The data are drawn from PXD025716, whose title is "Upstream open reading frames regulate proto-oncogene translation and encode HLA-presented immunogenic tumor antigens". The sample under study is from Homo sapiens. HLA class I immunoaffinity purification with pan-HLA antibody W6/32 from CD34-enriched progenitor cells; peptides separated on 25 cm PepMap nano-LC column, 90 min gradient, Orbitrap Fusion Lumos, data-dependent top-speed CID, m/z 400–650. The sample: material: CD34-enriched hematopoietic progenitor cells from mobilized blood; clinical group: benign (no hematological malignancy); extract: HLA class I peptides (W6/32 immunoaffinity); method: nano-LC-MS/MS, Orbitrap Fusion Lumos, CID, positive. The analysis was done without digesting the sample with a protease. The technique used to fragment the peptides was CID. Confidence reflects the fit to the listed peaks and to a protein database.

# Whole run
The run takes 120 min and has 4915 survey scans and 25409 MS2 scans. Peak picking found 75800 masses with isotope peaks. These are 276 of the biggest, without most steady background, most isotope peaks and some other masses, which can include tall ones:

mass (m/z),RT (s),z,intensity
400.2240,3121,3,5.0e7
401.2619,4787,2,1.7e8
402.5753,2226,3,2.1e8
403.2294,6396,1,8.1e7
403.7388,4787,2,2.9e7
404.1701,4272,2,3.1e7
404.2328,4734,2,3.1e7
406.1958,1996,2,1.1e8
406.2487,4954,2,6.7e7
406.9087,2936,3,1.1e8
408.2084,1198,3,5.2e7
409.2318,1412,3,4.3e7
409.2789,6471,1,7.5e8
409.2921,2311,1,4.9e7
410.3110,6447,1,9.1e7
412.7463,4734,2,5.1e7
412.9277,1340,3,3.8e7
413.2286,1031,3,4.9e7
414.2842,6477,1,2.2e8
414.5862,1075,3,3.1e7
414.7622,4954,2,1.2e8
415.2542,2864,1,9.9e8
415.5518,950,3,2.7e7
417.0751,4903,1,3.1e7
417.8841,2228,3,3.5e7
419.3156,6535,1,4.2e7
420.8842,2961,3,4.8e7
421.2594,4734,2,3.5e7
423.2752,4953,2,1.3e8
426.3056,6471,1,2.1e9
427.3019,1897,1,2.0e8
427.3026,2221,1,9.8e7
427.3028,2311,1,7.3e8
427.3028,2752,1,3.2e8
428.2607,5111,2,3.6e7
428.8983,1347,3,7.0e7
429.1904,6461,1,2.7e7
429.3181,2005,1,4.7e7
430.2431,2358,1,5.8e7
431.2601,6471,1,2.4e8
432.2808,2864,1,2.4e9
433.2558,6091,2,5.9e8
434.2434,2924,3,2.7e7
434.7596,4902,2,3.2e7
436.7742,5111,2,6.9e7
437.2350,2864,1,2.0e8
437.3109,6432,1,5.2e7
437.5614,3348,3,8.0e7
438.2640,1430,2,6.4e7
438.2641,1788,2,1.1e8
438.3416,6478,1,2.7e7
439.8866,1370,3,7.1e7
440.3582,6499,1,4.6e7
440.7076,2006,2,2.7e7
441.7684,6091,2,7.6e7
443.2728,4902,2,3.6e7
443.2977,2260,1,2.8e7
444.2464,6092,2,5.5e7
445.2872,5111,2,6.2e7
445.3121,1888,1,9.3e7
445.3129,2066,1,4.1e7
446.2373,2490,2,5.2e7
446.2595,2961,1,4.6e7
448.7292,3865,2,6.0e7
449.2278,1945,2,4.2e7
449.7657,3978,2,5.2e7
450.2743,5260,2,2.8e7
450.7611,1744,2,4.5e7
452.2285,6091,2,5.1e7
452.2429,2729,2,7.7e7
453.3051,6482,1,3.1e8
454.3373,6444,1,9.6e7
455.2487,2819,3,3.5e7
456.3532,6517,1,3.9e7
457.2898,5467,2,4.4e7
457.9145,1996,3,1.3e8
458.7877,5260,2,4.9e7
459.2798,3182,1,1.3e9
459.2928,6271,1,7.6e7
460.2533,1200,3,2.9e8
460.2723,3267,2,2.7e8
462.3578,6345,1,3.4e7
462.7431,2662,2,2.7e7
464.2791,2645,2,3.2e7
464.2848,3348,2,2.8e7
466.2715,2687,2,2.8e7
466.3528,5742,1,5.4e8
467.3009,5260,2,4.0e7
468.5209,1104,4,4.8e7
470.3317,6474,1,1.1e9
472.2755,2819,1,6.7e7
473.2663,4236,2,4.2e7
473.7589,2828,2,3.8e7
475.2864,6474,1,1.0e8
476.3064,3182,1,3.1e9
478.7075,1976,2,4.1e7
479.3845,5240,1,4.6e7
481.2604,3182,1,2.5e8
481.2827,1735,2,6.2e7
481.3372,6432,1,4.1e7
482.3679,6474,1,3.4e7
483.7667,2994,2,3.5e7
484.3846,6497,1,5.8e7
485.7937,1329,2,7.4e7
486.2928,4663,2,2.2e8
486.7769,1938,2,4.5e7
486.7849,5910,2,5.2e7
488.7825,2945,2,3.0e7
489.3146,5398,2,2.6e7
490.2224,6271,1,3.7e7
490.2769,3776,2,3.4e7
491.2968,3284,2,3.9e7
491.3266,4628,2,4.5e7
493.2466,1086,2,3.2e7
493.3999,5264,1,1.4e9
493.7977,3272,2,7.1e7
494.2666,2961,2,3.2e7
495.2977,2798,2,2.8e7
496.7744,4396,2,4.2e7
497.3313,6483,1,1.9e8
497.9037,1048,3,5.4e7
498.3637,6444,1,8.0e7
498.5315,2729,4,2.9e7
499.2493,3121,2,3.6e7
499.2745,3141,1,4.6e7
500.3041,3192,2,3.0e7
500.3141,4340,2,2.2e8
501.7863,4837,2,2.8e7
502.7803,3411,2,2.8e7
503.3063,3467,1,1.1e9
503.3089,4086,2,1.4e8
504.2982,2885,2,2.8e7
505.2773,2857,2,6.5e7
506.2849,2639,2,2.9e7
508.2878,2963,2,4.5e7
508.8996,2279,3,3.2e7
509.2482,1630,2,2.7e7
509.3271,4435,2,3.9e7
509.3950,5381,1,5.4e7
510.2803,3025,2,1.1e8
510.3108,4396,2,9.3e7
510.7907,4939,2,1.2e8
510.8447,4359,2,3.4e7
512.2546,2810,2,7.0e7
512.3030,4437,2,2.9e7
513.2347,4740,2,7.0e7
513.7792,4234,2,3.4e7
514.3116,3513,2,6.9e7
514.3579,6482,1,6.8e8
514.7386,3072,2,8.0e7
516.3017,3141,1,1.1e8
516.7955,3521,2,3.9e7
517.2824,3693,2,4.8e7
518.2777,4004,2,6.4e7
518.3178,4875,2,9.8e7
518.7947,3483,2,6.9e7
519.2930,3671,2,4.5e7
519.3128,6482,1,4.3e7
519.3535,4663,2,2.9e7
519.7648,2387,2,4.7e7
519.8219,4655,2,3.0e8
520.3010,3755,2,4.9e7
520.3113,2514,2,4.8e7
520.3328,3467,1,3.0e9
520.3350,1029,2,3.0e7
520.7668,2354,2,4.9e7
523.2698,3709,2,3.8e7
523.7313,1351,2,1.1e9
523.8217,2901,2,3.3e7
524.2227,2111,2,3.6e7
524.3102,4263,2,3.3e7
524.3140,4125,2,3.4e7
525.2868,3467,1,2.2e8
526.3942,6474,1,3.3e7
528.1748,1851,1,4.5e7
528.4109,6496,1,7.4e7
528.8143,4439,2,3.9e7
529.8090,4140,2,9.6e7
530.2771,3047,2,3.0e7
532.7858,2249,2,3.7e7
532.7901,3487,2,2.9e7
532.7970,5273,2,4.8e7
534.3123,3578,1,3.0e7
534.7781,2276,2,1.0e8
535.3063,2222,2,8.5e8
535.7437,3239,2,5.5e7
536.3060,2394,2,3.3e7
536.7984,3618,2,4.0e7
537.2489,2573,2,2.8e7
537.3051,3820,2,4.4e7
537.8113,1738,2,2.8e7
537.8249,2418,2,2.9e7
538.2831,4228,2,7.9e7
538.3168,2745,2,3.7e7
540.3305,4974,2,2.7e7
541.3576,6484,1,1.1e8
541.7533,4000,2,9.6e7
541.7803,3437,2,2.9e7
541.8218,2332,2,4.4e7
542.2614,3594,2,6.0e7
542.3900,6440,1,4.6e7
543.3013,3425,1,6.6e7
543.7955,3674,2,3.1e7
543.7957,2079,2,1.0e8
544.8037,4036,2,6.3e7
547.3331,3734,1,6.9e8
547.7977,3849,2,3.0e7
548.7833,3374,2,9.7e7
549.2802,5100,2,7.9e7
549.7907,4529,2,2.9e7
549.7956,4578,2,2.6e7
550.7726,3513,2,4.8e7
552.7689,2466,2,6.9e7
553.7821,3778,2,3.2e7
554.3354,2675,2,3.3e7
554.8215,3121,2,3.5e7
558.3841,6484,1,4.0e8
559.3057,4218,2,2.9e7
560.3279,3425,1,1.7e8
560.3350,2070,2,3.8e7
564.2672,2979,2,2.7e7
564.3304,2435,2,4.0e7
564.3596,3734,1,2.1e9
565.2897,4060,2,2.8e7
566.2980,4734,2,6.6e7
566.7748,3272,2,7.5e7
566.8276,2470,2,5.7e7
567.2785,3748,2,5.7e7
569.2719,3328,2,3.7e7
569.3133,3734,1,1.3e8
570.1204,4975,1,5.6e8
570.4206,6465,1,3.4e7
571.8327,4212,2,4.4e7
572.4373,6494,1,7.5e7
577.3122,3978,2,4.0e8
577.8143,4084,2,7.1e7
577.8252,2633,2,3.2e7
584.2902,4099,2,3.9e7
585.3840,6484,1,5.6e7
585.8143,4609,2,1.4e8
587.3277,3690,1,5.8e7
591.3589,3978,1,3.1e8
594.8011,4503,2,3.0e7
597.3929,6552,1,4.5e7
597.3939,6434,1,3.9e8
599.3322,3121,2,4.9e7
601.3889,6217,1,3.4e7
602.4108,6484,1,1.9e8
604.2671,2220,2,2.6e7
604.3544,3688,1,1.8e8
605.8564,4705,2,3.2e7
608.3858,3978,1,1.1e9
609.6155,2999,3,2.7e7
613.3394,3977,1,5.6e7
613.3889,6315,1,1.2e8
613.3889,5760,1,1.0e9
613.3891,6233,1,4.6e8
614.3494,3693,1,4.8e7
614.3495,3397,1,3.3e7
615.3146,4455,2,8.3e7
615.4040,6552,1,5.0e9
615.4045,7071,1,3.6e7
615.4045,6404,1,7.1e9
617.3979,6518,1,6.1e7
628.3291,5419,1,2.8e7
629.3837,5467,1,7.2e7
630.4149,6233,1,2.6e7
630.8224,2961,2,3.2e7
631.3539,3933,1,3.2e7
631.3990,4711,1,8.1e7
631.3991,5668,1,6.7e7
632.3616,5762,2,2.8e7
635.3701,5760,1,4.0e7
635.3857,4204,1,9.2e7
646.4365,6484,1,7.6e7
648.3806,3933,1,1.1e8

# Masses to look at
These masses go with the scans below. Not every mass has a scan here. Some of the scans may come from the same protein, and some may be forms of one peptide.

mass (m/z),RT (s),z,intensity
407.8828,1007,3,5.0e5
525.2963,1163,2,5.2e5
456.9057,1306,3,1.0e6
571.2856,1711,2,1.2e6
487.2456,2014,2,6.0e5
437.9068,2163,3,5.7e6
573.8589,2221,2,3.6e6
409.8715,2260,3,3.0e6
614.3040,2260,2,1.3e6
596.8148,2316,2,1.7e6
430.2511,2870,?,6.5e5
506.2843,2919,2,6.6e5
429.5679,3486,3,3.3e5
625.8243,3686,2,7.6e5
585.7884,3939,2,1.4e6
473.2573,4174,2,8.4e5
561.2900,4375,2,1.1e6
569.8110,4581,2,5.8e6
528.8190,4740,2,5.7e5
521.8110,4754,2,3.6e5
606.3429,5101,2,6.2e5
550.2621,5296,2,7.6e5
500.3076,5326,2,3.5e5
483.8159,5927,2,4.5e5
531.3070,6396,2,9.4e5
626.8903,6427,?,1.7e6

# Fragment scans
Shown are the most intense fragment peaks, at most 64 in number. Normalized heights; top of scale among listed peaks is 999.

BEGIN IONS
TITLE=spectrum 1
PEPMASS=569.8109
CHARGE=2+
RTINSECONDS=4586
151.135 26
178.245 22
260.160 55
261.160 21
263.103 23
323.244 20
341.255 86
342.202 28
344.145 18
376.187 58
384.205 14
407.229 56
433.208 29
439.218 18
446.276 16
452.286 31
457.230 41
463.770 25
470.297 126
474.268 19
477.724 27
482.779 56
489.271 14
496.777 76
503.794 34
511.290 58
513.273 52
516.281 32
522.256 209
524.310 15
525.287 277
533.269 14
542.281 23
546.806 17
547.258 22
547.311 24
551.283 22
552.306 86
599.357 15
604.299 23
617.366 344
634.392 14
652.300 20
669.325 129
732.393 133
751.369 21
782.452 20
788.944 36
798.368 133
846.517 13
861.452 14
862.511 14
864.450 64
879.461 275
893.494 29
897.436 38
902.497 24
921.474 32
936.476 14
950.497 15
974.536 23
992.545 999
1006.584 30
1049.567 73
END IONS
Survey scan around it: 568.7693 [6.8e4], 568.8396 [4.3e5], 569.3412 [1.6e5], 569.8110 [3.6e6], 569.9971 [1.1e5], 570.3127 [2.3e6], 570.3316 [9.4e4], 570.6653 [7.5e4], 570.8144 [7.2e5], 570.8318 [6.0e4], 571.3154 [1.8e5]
Interpretation: KLVEFDFLGA [99%]
From: Transforming acidic coiled-coil-containing protein 3 (TACC3, Q9Y6A5)
Peak labels: 260.160 is y3, 261.160 is internal FL, 263.103 is internal FD, 323.244 is b3-H2O, 341.255 is b3, 342.202 is internal LVE, 376.187 is internal VEF, 407.229 is y4, 433.208 is internal DFLG, 452.286 is b4-H2O, 470.297 is b4, 489.271 is internal LVEF, 496.777 is b8++, 516.281 is b9-H2O++, 522.256 is y5, 525.287 is b9++, 599.357 is b5-H2O, 617.366 is b5, 669.325 is y6, 732.393 is b6, 798.368 is y7, 861.452 is b7-H2O, 879.461 is b7, 897.436 is y8, 974.536 is b8-H2O, 992.545 is b8, 1049.567 is b9

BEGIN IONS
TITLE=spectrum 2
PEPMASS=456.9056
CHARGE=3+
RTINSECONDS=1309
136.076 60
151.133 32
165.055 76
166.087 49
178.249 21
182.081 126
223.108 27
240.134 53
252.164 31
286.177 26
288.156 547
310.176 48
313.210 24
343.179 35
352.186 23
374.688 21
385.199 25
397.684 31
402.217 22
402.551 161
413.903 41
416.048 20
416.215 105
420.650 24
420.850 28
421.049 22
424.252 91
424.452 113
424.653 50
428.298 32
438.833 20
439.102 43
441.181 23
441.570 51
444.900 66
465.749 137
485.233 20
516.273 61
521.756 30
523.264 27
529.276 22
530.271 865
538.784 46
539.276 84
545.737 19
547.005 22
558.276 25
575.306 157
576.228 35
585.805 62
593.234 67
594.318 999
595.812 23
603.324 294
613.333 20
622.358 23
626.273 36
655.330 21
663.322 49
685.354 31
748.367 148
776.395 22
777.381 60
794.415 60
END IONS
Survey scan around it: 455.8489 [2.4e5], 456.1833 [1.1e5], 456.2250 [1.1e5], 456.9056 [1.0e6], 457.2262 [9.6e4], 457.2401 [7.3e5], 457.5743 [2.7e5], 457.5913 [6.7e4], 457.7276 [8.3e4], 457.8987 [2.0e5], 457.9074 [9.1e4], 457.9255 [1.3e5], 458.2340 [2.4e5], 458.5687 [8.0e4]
Interpretation: RRFDQQVEKY [99%]
From: 5' exonuclease Apollo (DCLRE1B, Q9H816)
Peak labels: 136.076 is immonium Y, 182.081 is y1, 288.156 is b4++, 310.176 is y2, 313.210 is b2, 343.179 is b5-H2O++, 352.186 is b5++, 416.215 is b6++, 465.749 is b7++, 485.233 is internal QQVE, 521.756 is b8-NH3++, 530.271 is b8++, 558.276 is b4-NH3, 575.306 is b4, 585.805 is b9-NH3++, 594.318 is b9++, 685.354 is b5-H2O, 776.395 is y6-H2O, 777.381 is y6-NH3

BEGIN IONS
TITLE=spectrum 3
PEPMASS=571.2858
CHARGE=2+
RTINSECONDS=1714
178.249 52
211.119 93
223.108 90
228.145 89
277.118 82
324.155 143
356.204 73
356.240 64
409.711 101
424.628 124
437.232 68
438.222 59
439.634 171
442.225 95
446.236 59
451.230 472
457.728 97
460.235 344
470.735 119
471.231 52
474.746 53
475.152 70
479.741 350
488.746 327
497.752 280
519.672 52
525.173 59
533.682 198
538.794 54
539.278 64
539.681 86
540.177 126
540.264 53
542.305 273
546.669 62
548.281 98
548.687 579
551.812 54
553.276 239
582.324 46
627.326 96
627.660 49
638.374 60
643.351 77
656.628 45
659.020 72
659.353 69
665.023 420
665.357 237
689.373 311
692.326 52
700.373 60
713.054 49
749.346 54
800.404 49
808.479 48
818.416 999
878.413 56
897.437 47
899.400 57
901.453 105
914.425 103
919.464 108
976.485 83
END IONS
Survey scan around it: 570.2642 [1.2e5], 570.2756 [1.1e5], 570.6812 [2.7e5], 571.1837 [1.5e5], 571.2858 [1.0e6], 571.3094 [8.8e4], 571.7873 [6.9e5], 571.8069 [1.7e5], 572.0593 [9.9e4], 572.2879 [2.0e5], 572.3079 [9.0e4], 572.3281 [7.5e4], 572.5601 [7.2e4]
Interpretation: ARKGEFETGF [99%]
From: Eukaryotic peptide chain release factor GTP-binding subunit ERF3B (GSPT2, Q8IYD1) (or a close relative)
Peak labels: 211.119 is b2-NH3, 223.108 is y2, 228.145 is b2, 277.118 is internal EF, 324.155 is y3, 356.240 is b3, 409.711 is b7++, 451.230 is b8-H2O++, 460.235 is b8++, 479.741 is b9-H2O++, 488.746 is b9++, 542.305 is b5, 689.373 is b6, 800.404 is b7-H2O, 818.416 is b7, 901.453 is b8-H2O, 914.425 is y8, 919.464 is b8, 976.485 is b9

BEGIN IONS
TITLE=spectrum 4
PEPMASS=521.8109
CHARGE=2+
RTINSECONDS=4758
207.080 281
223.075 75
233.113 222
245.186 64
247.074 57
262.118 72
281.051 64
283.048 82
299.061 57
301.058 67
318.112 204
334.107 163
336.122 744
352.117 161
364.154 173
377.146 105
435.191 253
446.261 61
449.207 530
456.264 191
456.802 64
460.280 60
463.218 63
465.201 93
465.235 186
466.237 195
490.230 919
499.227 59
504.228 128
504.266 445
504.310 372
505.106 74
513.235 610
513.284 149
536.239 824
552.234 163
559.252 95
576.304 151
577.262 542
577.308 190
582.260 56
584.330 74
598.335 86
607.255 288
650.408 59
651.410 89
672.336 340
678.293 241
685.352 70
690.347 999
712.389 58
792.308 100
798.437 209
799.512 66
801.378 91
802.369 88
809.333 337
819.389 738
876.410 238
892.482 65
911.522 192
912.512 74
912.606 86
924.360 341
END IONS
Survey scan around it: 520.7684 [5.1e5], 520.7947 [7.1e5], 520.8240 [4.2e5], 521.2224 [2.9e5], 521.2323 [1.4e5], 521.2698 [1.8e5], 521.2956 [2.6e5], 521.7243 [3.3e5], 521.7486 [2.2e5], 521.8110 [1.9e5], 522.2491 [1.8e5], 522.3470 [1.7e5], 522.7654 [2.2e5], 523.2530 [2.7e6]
Interpretation: SLIENQILL [75%] or other [25%]
From: Protein WWC2 (WWC2, Q6AWC2), if the peptide is right
Peak labels: 245.186 is y2, 685.352 is b6, 712.389 is y6-NH3, 798.437 is b7, 911.522 is b8

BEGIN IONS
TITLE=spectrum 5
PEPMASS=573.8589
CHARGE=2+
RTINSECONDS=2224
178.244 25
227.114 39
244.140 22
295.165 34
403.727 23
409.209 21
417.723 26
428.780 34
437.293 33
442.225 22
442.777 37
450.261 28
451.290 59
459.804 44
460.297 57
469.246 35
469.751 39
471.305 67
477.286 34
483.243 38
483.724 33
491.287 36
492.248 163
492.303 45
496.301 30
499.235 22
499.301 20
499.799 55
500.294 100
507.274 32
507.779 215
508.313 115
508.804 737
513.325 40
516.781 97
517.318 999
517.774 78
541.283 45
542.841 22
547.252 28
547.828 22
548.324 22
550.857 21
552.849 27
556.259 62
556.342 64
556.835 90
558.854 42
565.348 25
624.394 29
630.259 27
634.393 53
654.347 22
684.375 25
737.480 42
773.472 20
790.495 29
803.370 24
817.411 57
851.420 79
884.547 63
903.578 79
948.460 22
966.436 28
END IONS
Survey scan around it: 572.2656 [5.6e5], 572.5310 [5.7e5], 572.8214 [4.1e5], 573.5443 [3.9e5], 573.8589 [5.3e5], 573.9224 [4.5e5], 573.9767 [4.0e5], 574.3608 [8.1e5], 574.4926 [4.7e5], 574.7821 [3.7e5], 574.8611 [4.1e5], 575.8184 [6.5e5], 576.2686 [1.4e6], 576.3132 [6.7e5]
Interpretation: SRIRKLFNL [98%]
From: Small ribosomal subunit protein eS6 (RPS6, P62753)
Peak labels: 227.114 is b2-NH3, 244.140 is b2, 442.777 is b7-NH3++, 451.290 is b7++, 496.301 is b4-NH3, 499.301 is b8-H2O++, 499.799 is b8-NH3++, 508.313 is b8++, 513.325 is b4, 565.348 is parent-NH3++, 624.394 is b5-NH3, 634.393 is y5, 737.480 is b6-NH3, 773.472 is y6-NH3, 790.495 is y6, 884.547 is b7-NH3, 903.578 is y7

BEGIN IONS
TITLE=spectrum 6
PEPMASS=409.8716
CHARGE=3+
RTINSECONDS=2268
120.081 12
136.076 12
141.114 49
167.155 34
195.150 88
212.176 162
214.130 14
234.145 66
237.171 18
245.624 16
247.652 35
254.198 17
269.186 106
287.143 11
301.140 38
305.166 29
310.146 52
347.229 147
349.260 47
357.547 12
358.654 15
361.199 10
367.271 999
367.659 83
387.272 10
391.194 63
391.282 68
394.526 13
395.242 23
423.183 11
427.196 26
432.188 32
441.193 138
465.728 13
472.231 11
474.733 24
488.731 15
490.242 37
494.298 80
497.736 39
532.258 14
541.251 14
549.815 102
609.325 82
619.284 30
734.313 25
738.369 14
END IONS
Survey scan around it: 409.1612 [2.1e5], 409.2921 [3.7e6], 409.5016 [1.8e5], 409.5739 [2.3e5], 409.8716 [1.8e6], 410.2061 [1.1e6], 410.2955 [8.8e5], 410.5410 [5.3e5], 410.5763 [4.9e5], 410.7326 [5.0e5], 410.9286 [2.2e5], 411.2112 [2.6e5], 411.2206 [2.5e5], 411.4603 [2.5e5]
Interpretation: GRFEEDFISK [99%]
From: Sorting nexin-18 (SNX18, Q96RF0)
Peak labels: 120.081 is immonium F, 214.130 is b2, 234.145 is y2, 245.624 is b4++, 247.652 is y4++, 301.140 is b5-H2O++, 305.166 is y5++, 310.146 is b5++, 347.229 is y3, 358.654 is b6-H2O++, 361.199 is b3, 367.659 is b6++, 432.188 is b7-H2O++, 441.193 is b7++, 472.231 is b4-H2O, 488.731 is b8-H2O++, 490.242 is b4, 494.298 is y4, 497.736 is b8++, 541.251 is b9++, 609.325 is y5, 619.284 is b5, 734.313 is b6, 738.369 is y6

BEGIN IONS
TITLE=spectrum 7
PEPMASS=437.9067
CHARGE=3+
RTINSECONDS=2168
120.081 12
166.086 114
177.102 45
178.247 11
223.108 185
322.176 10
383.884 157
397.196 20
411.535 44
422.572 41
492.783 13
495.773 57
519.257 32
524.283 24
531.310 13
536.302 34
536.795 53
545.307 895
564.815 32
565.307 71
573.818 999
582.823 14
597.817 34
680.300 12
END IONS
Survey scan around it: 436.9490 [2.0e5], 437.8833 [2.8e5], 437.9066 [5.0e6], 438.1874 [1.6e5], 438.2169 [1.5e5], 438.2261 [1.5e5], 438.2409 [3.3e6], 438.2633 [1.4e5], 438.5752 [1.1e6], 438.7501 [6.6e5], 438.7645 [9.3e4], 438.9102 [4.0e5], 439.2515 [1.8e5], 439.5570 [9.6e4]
Interpretation: KRFKVSDEVGF [90%]
From: Phosphofurin acidic cluster sorting protein 1 (PACS1, Q6VY07)
Peak labels: 120.081 is immonium F, 166.086 is y1, 223.108 is y2, 322.176 is y3, 495.773 is b8++, 536.302 is b9-H2O++, 536.795 is b9-NH3++, 545.307 is b9++, 564.815 is b10-H2O++, 565.307 is b10-NH3++, 573.818 is b10++

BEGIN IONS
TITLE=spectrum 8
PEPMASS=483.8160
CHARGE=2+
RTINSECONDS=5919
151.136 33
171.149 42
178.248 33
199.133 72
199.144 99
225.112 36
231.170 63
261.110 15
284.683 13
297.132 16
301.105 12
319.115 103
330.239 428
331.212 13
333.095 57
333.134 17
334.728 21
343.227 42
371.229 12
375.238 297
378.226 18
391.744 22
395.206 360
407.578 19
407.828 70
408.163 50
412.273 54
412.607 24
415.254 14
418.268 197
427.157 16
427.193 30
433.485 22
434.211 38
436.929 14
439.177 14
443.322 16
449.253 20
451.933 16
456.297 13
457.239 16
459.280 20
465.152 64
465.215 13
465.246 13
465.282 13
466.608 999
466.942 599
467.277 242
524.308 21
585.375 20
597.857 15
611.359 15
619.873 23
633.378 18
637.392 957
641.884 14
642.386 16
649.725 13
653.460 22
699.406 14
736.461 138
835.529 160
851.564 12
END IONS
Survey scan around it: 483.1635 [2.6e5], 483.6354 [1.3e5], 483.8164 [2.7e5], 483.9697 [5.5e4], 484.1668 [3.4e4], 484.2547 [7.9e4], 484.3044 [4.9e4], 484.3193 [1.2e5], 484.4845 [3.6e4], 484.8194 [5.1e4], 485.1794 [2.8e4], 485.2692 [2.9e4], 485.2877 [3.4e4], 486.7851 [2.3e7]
Interpretation: AELPIIVVL [99%]
From: Transformation/transcription domain-associated protein (TRRAP, Q9Y4A5)
Peak labels: 231.170 is y2, 330.239 is y3, 443.322 is y4, 524.308 is b5, 637.392 is b6, 653.460 is y6, 736.461 is b7, 835.529 is b8

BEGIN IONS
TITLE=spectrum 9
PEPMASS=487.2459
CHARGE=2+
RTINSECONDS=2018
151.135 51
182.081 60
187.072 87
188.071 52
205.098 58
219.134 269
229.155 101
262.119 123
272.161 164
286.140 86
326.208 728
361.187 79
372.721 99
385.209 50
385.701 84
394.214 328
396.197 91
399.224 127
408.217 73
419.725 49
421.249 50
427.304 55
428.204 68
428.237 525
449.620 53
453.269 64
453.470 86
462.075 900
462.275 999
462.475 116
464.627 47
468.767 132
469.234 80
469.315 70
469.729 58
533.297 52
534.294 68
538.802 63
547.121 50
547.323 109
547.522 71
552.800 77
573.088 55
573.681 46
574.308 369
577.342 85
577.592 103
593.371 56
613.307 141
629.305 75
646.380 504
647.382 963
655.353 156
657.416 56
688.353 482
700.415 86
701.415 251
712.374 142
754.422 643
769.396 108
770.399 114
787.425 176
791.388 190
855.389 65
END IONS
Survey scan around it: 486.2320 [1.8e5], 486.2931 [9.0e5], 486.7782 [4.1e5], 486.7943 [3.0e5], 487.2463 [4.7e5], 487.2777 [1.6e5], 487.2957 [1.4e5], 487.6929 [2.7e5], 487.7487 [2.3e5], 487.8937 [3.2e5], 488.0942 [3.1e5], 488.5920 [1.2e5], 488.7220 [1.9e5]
Interpretation: GEVNGRVGW [99%]
From: Guanine nucleotide exchange factor VAV3 (VAV3, Q9UKW4)
Peak labels: 187.072 is b2, 205.098 is y1, 262.119 is y2, 286.140 is b3, 361.187 is y3, 385.701 is y7-NH3++, 394.214 is y7++, 574.308 is y5, 613.307 is b6, 688.353 is y6, 712.374 is b7, 769.396 is b8, 770.399 is y7-NH3, 787.425 is y7

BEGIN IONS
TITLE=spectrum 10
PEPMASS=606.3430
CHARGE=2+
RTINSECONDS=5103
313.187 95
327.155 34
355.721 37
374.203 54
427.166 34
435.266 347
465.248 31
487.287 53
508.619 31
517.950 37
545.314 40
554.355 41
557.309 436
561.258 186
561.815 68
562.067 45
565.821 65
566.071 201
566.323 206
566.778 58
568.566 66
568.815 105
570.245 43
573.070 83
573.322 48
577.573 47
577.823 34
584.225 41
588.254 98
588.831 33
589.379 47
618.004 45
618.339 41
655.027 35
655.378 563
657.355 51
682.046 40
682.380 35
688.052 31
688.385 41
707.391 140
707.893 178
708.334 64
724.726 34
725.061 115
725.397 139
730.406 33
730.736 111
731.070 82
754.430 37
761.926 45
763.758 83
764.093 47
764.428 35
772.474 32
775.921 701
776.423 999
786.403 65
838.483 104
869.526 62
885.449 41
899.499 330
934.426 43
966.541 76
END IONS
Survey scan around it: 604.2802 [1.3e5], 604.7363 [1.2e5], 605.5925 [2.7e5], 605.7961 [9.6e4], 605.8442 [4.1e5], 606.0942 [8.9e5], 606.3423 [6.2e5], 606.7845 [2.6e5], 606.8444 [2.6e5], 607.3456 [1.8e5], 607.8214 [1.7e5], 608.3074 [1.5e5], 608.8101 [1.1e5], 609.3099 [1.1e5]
Interpretation: ALQPFPALQNI [99%]
From: TBC1 domain family member 2A (TBC1D2, Q9BYX2)
Peak labels: 313.187 is b3, 374.203 is y3, 487.287 is y4, 557.309 is b5, 655.378 is y6, 707.391 is b7-H2O, 725.397 is b7, 838.483 is b8, 899.499 is y8, 966.541 is b9

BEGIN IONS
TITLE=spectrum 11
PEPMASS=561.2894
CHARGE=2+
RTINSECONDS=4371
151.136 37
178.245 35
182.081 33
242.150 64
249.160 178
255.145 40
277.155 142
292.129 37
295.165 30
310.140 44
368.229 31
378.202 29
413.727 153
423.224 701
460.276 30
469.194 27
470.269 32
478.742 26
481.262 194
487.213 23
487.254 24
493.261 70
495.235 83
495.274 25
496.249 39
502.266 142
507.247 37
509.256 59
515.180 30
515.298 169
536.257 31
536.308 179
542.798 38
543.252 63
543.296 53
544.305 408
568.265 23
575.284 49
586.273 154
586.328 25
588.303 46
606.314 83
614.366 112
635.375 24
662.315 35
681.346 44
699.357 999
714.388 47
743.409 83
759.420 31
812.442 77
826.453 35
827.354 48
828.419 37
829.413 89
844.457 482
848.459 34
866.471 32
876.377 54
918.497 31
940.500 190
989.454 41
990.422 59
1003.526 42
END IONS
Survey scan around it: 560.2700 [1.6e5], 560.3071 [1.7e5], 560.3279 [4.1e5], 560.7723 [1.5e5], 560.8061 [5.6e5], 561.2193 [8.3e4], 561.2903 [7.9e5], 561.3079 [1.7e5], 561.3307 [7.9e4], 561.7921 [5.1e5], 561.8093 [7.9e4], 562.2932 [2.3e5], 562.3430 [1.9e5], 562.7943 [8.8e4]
Interpretation: EEVEVILQY [99%]
From: Integrin beta-1 (ITGB1, P05556)
Peak labels: 182.081 is y1, 292.129 is y2-H2O, 310.140 is y2, 423.224 is y3, 469.194 is b4-H2O, 536.308 is y4, 568.265 is b5-H2O, 586.273 is b5, 635.375 is y5, 681.346 is b6-H2O, 699.357 is b6, 812.442 is b7, 940.500 is b8

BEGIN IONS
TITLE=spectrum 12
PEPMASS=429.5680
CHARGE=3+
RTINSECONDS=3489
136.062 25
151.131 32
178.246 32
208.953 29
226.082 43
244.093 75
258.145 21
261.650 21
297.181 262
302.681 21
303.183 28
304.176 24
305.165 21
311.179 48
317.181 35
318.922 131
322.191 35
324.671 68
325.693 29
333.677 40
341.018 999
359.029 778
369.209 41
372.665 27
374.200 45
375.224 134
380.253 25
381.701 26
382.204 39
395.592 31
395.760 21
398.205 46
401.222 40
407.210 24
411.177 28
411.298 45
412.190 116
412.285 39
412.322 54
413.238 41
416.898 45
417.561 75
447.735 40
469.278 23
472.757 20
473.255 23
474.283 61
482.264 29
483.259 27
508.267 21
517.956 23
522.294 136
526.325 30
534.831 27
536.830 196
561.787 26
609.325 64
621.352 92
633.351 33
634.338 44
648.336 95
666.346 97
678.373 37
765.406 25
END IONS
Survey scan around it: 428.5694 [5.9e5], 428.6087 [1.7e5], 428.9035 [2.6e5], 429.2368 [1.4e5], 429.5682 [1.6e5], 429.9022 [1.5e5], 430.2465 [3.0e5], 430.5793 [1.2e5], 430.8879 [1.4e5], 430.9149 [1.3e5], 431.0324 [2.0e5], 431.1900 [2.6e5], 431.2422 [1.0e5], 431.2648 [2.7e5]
Interpretation: FRIGFGSFVEK [90%] or FRLGFGSFVEK [5%]
From: Integrin beta-1 (ITGB1, P05556) (or a close relative)
Peak labels (first sequence): 258.145 is y2-H2O, 261.650 is y4++, 304.176 is b2, 305.165 is y5++, 311.179 is b5++, 324.671 is y6-H2O++, 333.677 is y6++, 374.200 is b7-H2O++, 375.224 is y3, 398.205 is y7-H2O++, 407.210 is y7++, 447.735 is b8-H2O++, 474.283 is b4, 483.259 is y9-H2O++, 522.294 is y4, 561.787 is b10-H2O++, 609.325 is y5, 621.352 is b5, 648.336 is y6-H2O, 666.346 is y6, 678.373 is b6, 765.406 is b7

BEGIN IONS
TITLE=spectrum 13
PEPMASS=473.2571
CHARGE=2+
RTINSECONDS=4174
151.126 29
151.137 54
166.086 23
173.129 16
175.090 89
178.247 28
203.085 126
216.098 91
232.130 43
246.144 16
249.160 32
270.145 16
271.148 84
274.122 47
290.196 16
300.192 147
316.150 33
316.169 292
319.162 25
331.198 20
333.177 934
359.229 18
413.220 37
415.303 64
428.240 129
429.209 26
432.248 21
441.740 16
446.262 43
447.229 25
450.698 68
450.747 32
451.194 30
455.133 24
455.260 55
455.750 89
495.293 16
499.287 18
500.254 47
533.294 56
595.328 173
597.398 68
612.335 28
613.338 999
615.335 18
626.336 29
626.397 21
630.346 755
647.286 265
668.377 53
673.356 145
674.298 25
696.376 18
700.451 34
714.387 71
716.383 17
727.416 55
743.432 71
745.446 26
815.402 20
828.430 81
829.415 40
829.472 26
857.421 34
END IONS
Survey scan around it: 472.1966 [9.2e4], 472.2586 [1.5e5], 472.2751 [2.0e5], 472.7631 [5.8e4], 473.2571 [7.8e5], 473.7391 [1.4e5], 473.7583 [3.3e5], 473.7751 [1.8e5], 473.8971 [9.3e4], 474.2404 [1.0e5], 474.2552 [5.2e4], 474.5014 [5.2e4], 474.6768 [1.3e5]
Interpretation: AMLPSITNV [99%]
From: Transformation/transcription domain-associated protein (TRRAP, Q9Y4A5)
Peak labels: 175.090 is a2, 203.085 is b2, 216.098 is internal TN, 232.130 is y2, 316.150 is y3-NH3, 316.169 is b3, 333.177 is y3, 413.220 is b4, 446.262 is y4, 500.254 is b5, 533.294 is y5, 595.328 is b6-H2O, 612.335 is y6-H2O, 613.338 is b6, 630.346 is y6, 696.376 is b7-H2O, 714.387 is b7, 743.432 is y7, 828.430 is b8

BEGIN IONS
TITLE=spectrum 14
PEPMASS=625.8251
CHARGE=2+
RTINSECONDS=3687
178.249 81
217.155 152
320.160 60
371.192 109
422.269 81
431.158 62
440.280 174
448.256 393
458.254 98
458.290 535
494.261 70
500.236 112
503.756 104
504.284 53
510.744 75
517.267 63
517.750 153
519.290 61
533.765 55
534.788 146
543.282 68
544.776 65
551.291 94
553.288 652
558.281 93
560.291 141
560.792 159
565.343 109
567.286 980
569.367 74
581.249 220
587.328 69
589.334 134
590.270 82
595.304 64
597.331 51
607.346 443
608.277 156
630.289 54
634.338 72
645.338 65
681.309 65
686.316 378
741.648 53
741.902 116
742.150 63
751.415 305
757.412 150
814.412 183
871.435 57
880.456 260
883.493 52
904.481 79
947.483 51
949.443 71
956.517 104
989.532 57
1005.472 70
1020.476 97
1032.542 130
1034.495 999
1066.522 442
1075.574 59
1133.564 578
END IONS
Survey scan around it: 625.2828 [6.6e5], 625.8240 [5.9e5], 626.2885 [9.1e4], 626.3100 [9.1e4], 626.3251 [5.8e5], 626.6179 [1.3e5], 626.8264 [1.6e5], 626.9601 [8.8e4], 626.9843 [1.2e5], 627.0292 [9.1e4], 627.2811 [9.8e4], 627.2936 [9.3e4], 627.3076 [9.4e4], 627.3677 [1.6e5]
Interpretation: ALGEEWKGYVV [99%]
From: Small ribosomal subunit protein eS6 (RPS6, P62753)
Peak labels: 217.155 is y2, 320.160 is internal GYV, 371.192 is b4, 448.256 is internal KGYV, 500.236 is b5, 517.750 is b9++, 533.765 is y9++, 558.281 is b10-H2O++, 567.286 is b10++, 686.316 is b6, 751.415 is y6, 814.412 is b7, 871.435 is b8, 880.456 is y7, 1034.495 is b9, 1066.522 is y9, 1133.564 is b10

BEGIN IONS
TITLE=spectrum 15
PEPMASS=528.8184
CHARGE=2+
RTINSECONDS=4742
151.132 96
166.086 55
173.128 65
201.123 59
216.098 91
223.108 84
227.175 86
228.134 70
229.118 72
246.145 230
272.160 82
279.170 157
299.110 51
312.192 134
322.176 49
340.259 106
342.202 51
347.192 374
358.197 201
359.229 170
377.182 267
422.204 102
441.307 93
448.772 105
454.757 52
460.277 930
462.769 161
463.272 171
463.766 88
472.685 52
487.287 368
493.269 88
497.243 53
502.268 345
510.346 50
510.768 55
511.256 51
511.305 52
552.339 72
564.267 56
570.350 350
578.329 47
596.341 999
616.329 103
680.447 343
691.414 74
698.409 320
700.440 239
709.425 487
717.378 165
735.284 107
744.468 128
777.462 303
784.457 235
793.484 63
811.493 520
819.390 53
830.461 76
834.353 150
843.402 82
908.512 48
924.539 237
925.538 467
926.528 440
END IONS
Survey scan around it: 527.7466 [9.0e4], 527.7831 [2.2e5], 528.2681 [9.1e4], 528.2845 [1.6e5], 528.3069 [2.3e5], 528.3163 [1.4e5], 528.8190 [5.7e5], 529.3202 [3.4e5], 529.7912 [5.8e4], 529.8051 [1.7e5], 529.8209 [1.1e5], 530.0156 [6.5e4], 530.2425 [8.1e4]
Interpretation: ILLTEQINL [99%]
From: Protein PHTF2 (PHTF2, Q8N3S3) (or a close relative)
Peak labels: 227.175 is b2, 228.134 is y2-H2O, 229.118 is y2-NH3, 246.145 is y2, 340.259 is b3, 342.202 is y3-NH3, 359.229 is y3, 441.307 is b4, 487.287 is y4, 552.339 is b5-H2O, 570.350 is b5, 616.329 is y5, 698.409 is b6, 717.378 is y6, 793.484 is b7-H2O, 811.493 is b7, 830.461 is y7, 908.512 is b8-NH3, 925.538 is b8, 926.528 is y8-NH3
Probable second peptide in the scan: SLAPNIISQL (2+), giving 201.123 is b2, 272.160 is b3, 347.192 is y3, 460.277 is y4, 596.341 is b6, 709.425 is b7, 784.457 is y7

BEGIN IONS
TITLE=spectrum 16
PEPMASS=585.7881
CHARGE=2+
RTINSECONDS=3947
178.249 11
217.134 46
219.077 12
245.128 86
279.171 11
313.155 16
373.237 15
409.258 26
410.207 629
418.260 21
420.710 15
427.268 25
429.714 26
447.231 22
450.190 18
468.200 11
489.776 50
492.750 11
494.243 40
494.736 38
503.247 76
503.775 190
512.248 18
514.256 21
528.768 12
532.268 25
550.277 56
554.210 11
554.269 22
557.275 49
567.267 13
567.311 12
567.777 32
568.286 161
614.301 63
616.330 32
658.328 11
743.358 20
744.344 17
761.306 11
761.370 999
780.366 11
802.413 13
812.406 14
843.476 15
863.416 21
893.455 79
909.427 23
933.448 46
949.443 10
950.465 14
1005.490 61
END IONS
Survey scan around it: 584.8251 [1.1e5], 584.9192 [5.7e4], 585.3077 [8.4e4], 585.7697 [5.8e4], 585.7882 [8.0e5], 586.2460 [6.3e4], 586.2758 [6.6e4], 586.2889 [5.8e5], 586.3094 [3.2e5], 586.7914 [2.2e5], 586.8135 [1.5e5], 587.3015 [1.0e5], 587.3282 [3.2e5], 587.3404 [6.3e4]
Interpretation: RQNNTFPFF [99%]
From: TBC1 domain family member 2A (TBC1D2, Q9BYX2)
Peak labels: 217.134 is internal FP-CO, 245.128 is internal FP, 313.155 is y2, 410.207 is y3, 420.710 is b7-H2O++, 429.714 is b7++, 494.243 is b8-H2O++, 494.736 is b8-NH3++, 503.247 is b8++, 557.275 is y4, 614.301 is b5, 658.328 is y5, 743.358 is b6-H2O, 744.344 is b6-NH3, 761.370 is b6, 1005.490 is b8

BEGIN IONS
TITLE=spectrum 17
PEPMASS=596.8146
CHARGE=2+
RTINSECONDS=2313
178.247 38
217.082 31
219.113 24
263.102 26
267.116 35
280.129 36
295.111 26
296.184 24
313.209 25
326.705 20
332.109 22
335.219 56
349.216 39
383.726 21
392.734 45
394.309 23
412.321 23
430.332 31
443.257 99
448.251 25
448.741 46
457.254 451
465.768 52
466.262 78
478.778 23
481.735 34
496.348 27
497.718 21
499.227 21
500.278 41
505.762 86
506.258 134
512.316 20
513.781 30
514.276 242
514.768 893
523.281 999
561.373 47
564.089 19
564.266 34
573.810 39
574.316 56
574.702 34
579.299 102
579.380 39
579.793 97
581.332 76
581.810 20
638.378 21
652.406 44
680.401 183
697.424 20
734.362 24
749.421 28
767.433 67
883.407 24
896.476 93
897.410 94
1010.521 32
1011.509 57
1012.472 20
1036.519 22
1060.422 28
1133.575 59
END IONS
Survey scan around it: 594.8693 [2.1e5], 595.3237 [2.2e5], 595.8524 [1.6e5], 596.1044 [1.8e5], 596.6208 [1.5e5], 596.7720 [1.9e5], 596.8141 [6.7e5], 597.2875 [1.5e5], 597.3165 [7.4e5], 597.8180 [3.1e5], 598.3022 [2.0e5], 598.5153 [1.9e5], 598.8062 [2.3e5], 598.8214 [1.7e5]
Interpretation: RRVWVSENF [99%]
From: Transformation/transcription domain-associated protein (TRRAP, Q9Y4A5)
Peak labels: 263.102 is y2-NH3, 280.129 is y2, 296.184 is b2-NH3, 313.209 is b2, 349.216 is b5++, 383.726 is b6-H2O++, 392.734 is b6++, 448.251 is b7-H2O++, 448.741 is b7-NH3++, 457.254 is b7++, 505.762 is b8-NH3++, 514.276 is b8++, 581.332 is b4-NH3, 680.401 is b5-NH3, 697.424 is b5, 767.433 is b6-NH3, 896.476 is b7-NH3, 1010.521 is b8-NH3, 1036.519 is y8

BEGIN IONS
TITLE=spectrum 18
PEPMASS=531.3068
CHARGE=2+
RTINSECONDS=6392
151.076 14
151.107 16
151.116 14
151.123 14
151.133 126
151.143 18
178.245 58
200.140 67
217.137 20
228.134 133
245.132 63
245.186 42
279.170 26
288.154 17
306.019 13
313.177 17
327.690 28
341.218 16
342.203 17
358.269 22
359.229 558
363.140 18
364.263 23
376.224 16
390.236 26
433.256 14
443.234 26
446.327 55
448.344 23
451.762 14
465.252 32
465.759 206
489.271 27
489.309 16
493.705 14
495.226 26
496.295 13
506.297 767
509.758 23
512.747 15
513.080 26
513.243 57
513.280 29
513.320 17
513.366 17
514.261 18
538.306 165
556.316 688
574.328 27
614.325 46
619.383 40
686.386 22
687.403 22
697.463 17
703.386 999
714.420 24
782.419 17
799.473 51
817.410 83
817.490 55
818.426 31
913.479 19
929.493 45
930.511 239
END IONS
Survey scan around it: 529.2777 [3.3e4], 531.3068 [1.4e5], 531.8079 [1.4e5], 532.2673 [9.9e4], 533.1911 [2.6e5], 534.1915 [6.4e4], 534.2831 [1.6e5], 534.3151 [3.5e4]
Interpretation: IMPTIFNLI [99%]
From: CLIP-associating protein 1 (CLASP1, Q7Z460)
Peak labels: 200.140 is internal NL-CO, 217.137 is a2, 228.134 is internal NL, 245.132 is b2, 245.186 is y2, 341.218 is y3-H2O, 342.203 is y3-NH3, 359.229 is y3, 443.234 is b4, 489.271 is y4-NH3, 506.297 is y4, 538.306 is b5-H2O, 556.316 is b5, 619.383 is y5, 686.386 is internal PTIFNL, 703.386 is b6, 799.473 is y7-H2O, 817.490 is y7, 913.479 is b8-NH3, 930.511 is b8

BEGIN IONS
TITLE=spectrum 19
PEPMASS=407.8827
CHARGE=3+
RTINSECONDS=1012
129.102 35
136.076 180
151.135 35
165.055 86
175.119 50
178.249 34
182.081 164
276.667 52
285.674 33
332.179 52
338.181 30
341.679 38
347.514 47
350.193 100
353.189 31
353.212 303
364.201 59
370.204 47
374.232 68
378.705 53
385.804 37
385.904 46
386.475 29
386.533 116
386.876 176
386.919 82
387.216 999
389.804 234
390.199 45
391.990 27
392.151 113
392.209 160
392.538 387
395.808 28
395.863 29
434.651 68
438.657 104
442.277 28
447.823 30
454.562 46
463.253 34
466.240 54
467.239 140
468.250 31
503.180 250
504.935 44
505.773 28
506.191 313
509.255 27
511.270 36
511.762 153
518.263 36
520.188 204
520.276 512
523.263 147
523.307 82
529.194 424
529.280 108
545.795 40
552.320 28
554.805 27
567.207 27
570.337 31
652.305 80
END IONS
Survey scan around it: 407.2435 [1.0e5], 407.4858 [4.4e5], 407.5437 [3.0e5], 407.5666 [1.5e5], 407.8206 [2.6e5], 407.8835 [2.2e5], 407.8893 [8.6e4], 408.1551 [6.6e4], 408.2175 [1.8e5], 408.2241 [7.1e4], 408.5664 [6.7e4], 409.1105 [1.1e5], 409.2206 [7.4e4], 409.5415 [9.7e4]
Interpretation: ARITQEGQRY [90%]
From: Transforming acidic coiled-coil-containing protein 3 (TACC3, Q9Y6A5)
Peak labels: 136.076 is immonium Y, 182.081 is y1, 276.667 is b5-H2O++, 285.674 is b5++, 338.181 is y2, 341.679 is b6-NH3++, 350.193 is b6++, 378.705 is b7++, 442.277 is b4, 466.240 is y3, 523.263 is y4, 552.320 is b5-H2O, 570.337 is b5, 652.305 is y5

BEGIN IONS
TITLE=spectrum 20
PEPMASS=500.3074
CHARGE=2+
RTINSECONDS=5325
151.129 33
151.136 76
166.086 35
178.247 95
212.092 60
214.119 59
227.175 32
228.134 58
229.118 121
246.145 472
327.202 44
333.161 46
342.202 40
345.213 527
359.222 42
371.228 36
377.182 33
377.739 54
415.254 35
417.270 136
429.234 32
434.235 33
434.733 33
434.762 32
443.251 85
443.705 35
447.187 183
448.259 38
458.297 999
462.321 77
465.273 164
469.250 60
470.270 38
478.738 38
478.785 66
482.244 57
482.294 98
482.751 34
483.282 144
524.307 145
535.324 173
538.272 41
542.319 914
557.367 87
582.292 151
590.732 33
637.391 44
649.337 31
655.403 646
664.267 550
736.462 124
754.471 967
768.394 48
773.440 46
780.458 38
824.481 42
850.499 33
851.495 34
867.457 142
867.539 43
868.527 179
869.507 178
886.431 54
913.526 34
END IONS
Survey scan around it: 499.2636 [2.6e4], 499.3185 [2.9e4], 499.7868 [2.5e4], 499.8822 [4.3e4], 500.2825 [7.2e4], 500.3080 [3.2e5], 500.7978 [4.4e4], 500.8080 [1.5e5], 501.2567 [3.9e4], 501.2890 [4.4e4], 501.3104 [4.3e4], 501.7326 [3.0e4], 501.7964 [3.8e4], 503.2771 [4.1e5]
Interpretation: LLDTVLVNL [99%]
From: Sister chromatid cohesion protein PDS5 homolog B (PDS5B, Q9NTI5)
Peak labels: 214.119 is internal VN, 227.175 is b2, 228.134 is y2-H2O, 229.118 is y2-NH3, 246.145 is y2, 327.202 is y3-H2O, 342.202 is b3, 345.213 is y3, 415.254 is a4, 429.234 is internal LDTV, 443.251 is b4, 458.297 is y4, 524.307 is b5-H2O, 542.319 is b5, 557.367 is y5, 637.391 is b6-H2O, 655.403 is b6, 736.462 is b7-H2O, 754.471 is b7, 773.440 is y7, 850.499 is b8-H2O, 851.495 is b8-NH3

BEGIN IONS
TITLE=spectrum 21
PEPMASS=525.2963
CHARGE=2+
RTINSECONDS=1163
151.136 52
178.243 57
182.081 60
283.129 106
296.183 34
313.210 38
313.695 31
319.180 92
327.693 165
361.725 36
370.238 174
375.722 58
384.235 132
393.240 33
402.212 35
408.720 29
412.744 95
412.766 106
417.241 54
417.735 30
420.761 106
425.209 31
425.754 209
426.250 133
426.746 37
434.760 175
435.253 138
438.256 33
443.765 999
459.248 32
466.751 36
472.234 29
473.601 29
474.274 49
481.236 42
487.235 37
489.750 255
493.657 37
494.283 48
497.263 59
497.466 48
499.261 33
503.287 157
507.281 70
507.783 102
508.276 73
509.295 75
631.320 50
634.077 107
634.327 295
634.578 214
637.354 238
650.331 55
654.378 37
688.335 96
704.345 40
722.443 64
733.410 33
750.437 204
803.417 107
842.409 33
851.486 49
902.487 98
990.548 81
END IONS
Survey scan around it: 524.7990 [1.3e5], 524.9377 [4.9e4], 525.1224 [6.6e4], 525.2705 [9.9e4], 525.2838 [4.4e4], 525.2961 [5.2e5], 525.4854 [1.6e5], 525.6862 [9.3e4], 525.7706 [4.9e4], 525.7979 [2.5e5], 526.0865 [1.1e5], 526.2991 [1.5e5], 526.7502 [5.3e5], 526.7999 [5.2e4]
Interpretation: RRAAAQLTY [85%] or other [15%]
From: Polyunsaturated fatty acid lipoxygenase ALOX12 (ALOX12, P18054)
Peak labels: 182.081 is y1, 283.129 is y2, 296.183 is b2-NH3, 313.210 is b2, 319.180 is b6-NH3++, 327.693 is b6++, 375.722 is b7-NH3++, 384.235 is b7++, 425.754 is b8-H2O++, 426.250 is b8-NH3++, 434.760 is b8++, 438.256 is b4-NH3, 509.295 is b5-NH3, 637.354 is b6-NH3, 654.378 is b6, 750.437 is b7-NH3, 851.486 is b8-NH3

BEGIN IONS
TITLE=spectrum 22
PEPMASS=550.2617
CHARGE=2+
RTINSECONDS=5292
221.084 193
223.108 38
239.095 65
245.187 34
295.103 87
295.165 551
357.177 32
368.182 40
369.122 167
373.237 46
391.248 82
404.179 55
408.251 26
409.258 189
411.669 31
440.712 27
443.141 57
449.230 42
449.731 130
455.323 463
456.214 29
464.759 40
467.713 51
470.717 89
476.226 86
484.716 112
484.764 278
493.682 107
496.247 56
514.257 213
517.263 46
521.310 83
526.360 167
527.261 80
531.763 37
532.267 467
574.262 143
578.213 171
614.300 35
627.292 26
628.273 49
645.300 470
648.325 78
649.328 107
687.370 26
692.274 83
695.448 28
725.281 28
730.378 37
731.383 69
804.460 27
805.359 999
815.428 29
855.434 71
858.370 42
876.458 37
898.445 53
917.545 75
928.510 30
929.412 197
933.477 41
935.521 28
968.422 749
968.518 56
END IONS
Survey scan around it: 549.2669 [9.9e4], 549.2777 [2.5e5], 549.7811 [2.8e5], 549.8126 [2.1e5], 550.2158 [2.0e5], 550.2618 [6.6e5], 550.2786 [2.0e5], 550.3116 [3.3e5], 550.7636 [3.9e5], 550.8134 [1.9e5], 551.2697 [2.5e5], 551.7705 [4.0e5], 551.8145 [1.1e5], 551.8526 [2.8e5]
Interpretation: GLDM(ox)QMIIY [35%] or GLDMQM(ox)IIY [30%] or TDSTSAEIYI [5%] or other [30%]
From: Phosphatidylinositol 3-kinase C2 domain-containing subunit gamma (PIK3C2G, O75747), if the peptide is right
Peak labels (first sequence): 295.165 is y2, 408.251 is y3, 628.273 is b6-CH4SO, 692.274 is b6, 805.359 is b7, 929.412 is y7

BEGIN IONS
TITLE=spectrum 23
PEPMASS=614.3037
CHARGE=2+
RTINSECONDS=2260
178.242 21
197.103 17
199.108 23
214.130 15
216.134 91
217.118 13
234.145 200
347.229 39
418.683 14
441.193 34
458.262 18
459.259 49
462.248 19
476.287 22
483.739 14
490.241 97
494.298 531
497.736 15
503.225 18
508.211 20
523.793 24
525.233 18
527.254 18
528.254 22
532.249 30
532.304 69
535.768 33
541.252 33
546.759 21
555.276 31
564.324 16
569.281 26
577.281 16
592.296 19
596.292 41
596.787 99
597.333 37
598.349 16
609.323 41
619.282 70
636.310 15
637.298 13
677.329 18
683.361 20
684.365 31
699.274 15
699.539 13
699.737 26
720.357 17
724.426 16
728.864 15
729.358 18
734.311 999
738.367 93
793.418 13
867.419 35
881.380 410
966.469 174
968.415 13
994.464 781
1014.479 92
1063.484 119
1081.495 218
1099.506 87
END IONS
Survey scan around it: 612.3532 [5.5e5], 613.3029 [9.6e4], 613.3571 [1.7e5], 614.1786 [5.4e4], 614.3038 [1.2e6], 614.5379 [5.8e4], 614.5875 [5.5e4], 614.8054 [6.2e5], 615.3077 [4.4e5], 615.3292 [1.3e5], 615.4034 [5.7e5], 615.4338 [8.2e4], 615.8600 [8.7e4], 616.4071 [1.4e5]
Same neutral mass as scan 6, at another charge and at about the same time. The peaks in common include that scan's b7++, b8++, b9++, y2, y3, y4, y5 and y6.
Interpretation: GRFEEDFISK [99%]
From: Sorting nexin-18 (SNX18, Q96RF0)
Peak labels: 197.103 is b2-NH3, 214.130 is b2, 216.134 is y2-H2O, 217.118 is y2-NH3, 234.145 is y2, 347.229 is y3, 441.193 is b7++, 462.248 is a4, 476.287 is y4-H2O, 490.241 is b4, 494.298 is y4, 497.736 is b8++, 532.249 is b9-H2O++, 541.252 is b9++, 577.281 is y9-NH3++, 592.296 is y5-NH3, 609.323 is y5, 619.282 is b5, 720.357 is y6-H2O, 734.311 is b6, 738.367 is y6, 881.380 is b7, 966.469 is a8, 994.464 is b8, 1014.479 is y8, 1063.484 is b9-H2O, 1081.495 is b9

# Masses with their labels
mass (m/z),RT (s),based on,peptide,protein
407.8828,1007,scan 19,ARITQEGQRY,TACC3
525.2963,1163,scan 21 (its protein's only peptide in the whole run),RRAAAQLTY,ALOX12 (rests on one peptide)
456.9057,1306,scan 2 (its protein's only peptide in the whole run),RRFDQQVEKY,DCLRE1B (rests on one peptide)
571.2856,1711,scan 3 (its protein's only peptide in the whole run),ARKGEFETGF,GSPT2 (or a close relative) (rests on one peptide)
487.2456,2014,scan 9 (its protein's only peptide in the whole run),GEVNGRVGW,VAV3 (rests on one peptide)
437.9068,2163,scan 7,KRFKVSDEVGF,PACS1
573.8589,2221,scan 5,SRIRKLFNL,RPS6
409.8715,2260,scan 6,GRFEEDFISK,SNX18
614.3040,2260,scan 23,GRFEEDFISK,SNX18
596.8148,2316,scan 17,RRVWVSENF,TRRAP
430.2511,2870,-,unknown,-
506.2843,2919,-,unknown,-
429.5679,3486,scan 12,FRIGFGSFVEK,ITGB1 (or a close relative)
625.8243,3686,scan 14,ALGEEWKGYVV,RPS6
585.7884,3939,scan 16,RQNNTFPFF,TBC1D2
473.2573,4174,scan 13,AMLPSITNV,TRRAP
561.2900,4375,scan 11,EEVEVILQY,ITGB1
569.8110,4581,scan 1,KLVEFDFLGA,TACC3
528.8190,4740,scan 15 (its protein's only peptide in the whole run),ILLTEQINL,PHTF2 (or a close relative) (rests on one peptide)
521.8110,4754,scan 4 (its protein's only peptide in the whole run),SLIENQILL (uncertain),"WWC2, if the peptide is right (rests on one peptide)"
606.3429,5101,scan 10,ALQPFPALQNI,TBC1D2
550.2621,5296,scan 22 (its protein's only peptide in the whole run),GLDM(ox)QMIIY (only a guess),"PIK3C2G, if the peptide is right (rests on one peptide)"
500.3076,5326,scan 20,LLDTVLVNL,PDS5B
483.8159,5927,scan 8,AELPIIVVL,TRRAP
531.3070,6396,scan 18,IMPTIFNLI,CLASP1
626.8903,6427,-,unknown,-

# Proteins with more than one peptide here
- Scans 1 and 19: 2 peptides of Transforming acidic coiled-coil-containing protein 3 (TACC3, Q9Y6A5). These scans cover residues 599-608 and 755-764 of its 838 residues.
- Scans 5 and 14: 2 peptides of Small ribosomal subunit protein eS6 (RPS6, P62753). These scans cover residues 40-50 and 139-147 of its 249 residues.
- Scans 8, 13 and 17: 3 peptides of Transformation/transcription domain-associated protein (TRRAP, Q9Y4A5). These scans cover residues 226-234, 1668-1676 and 2516-2524 of its 3859 residues.
- Scans 10 and 16: 2 peptides of TBC1 domain family member 2A (TBC1D2, Q9BYX2). These scans cover residues 196-206 and 286-294 of its 928 residues.
- Scans 11 and 12: 2 peptides of Integrin beta-1 (ITGB1, P05556). These scans cover residues 180-190 and 452-460 of its 798 residues. 1 of the peptides could also come from a close relative.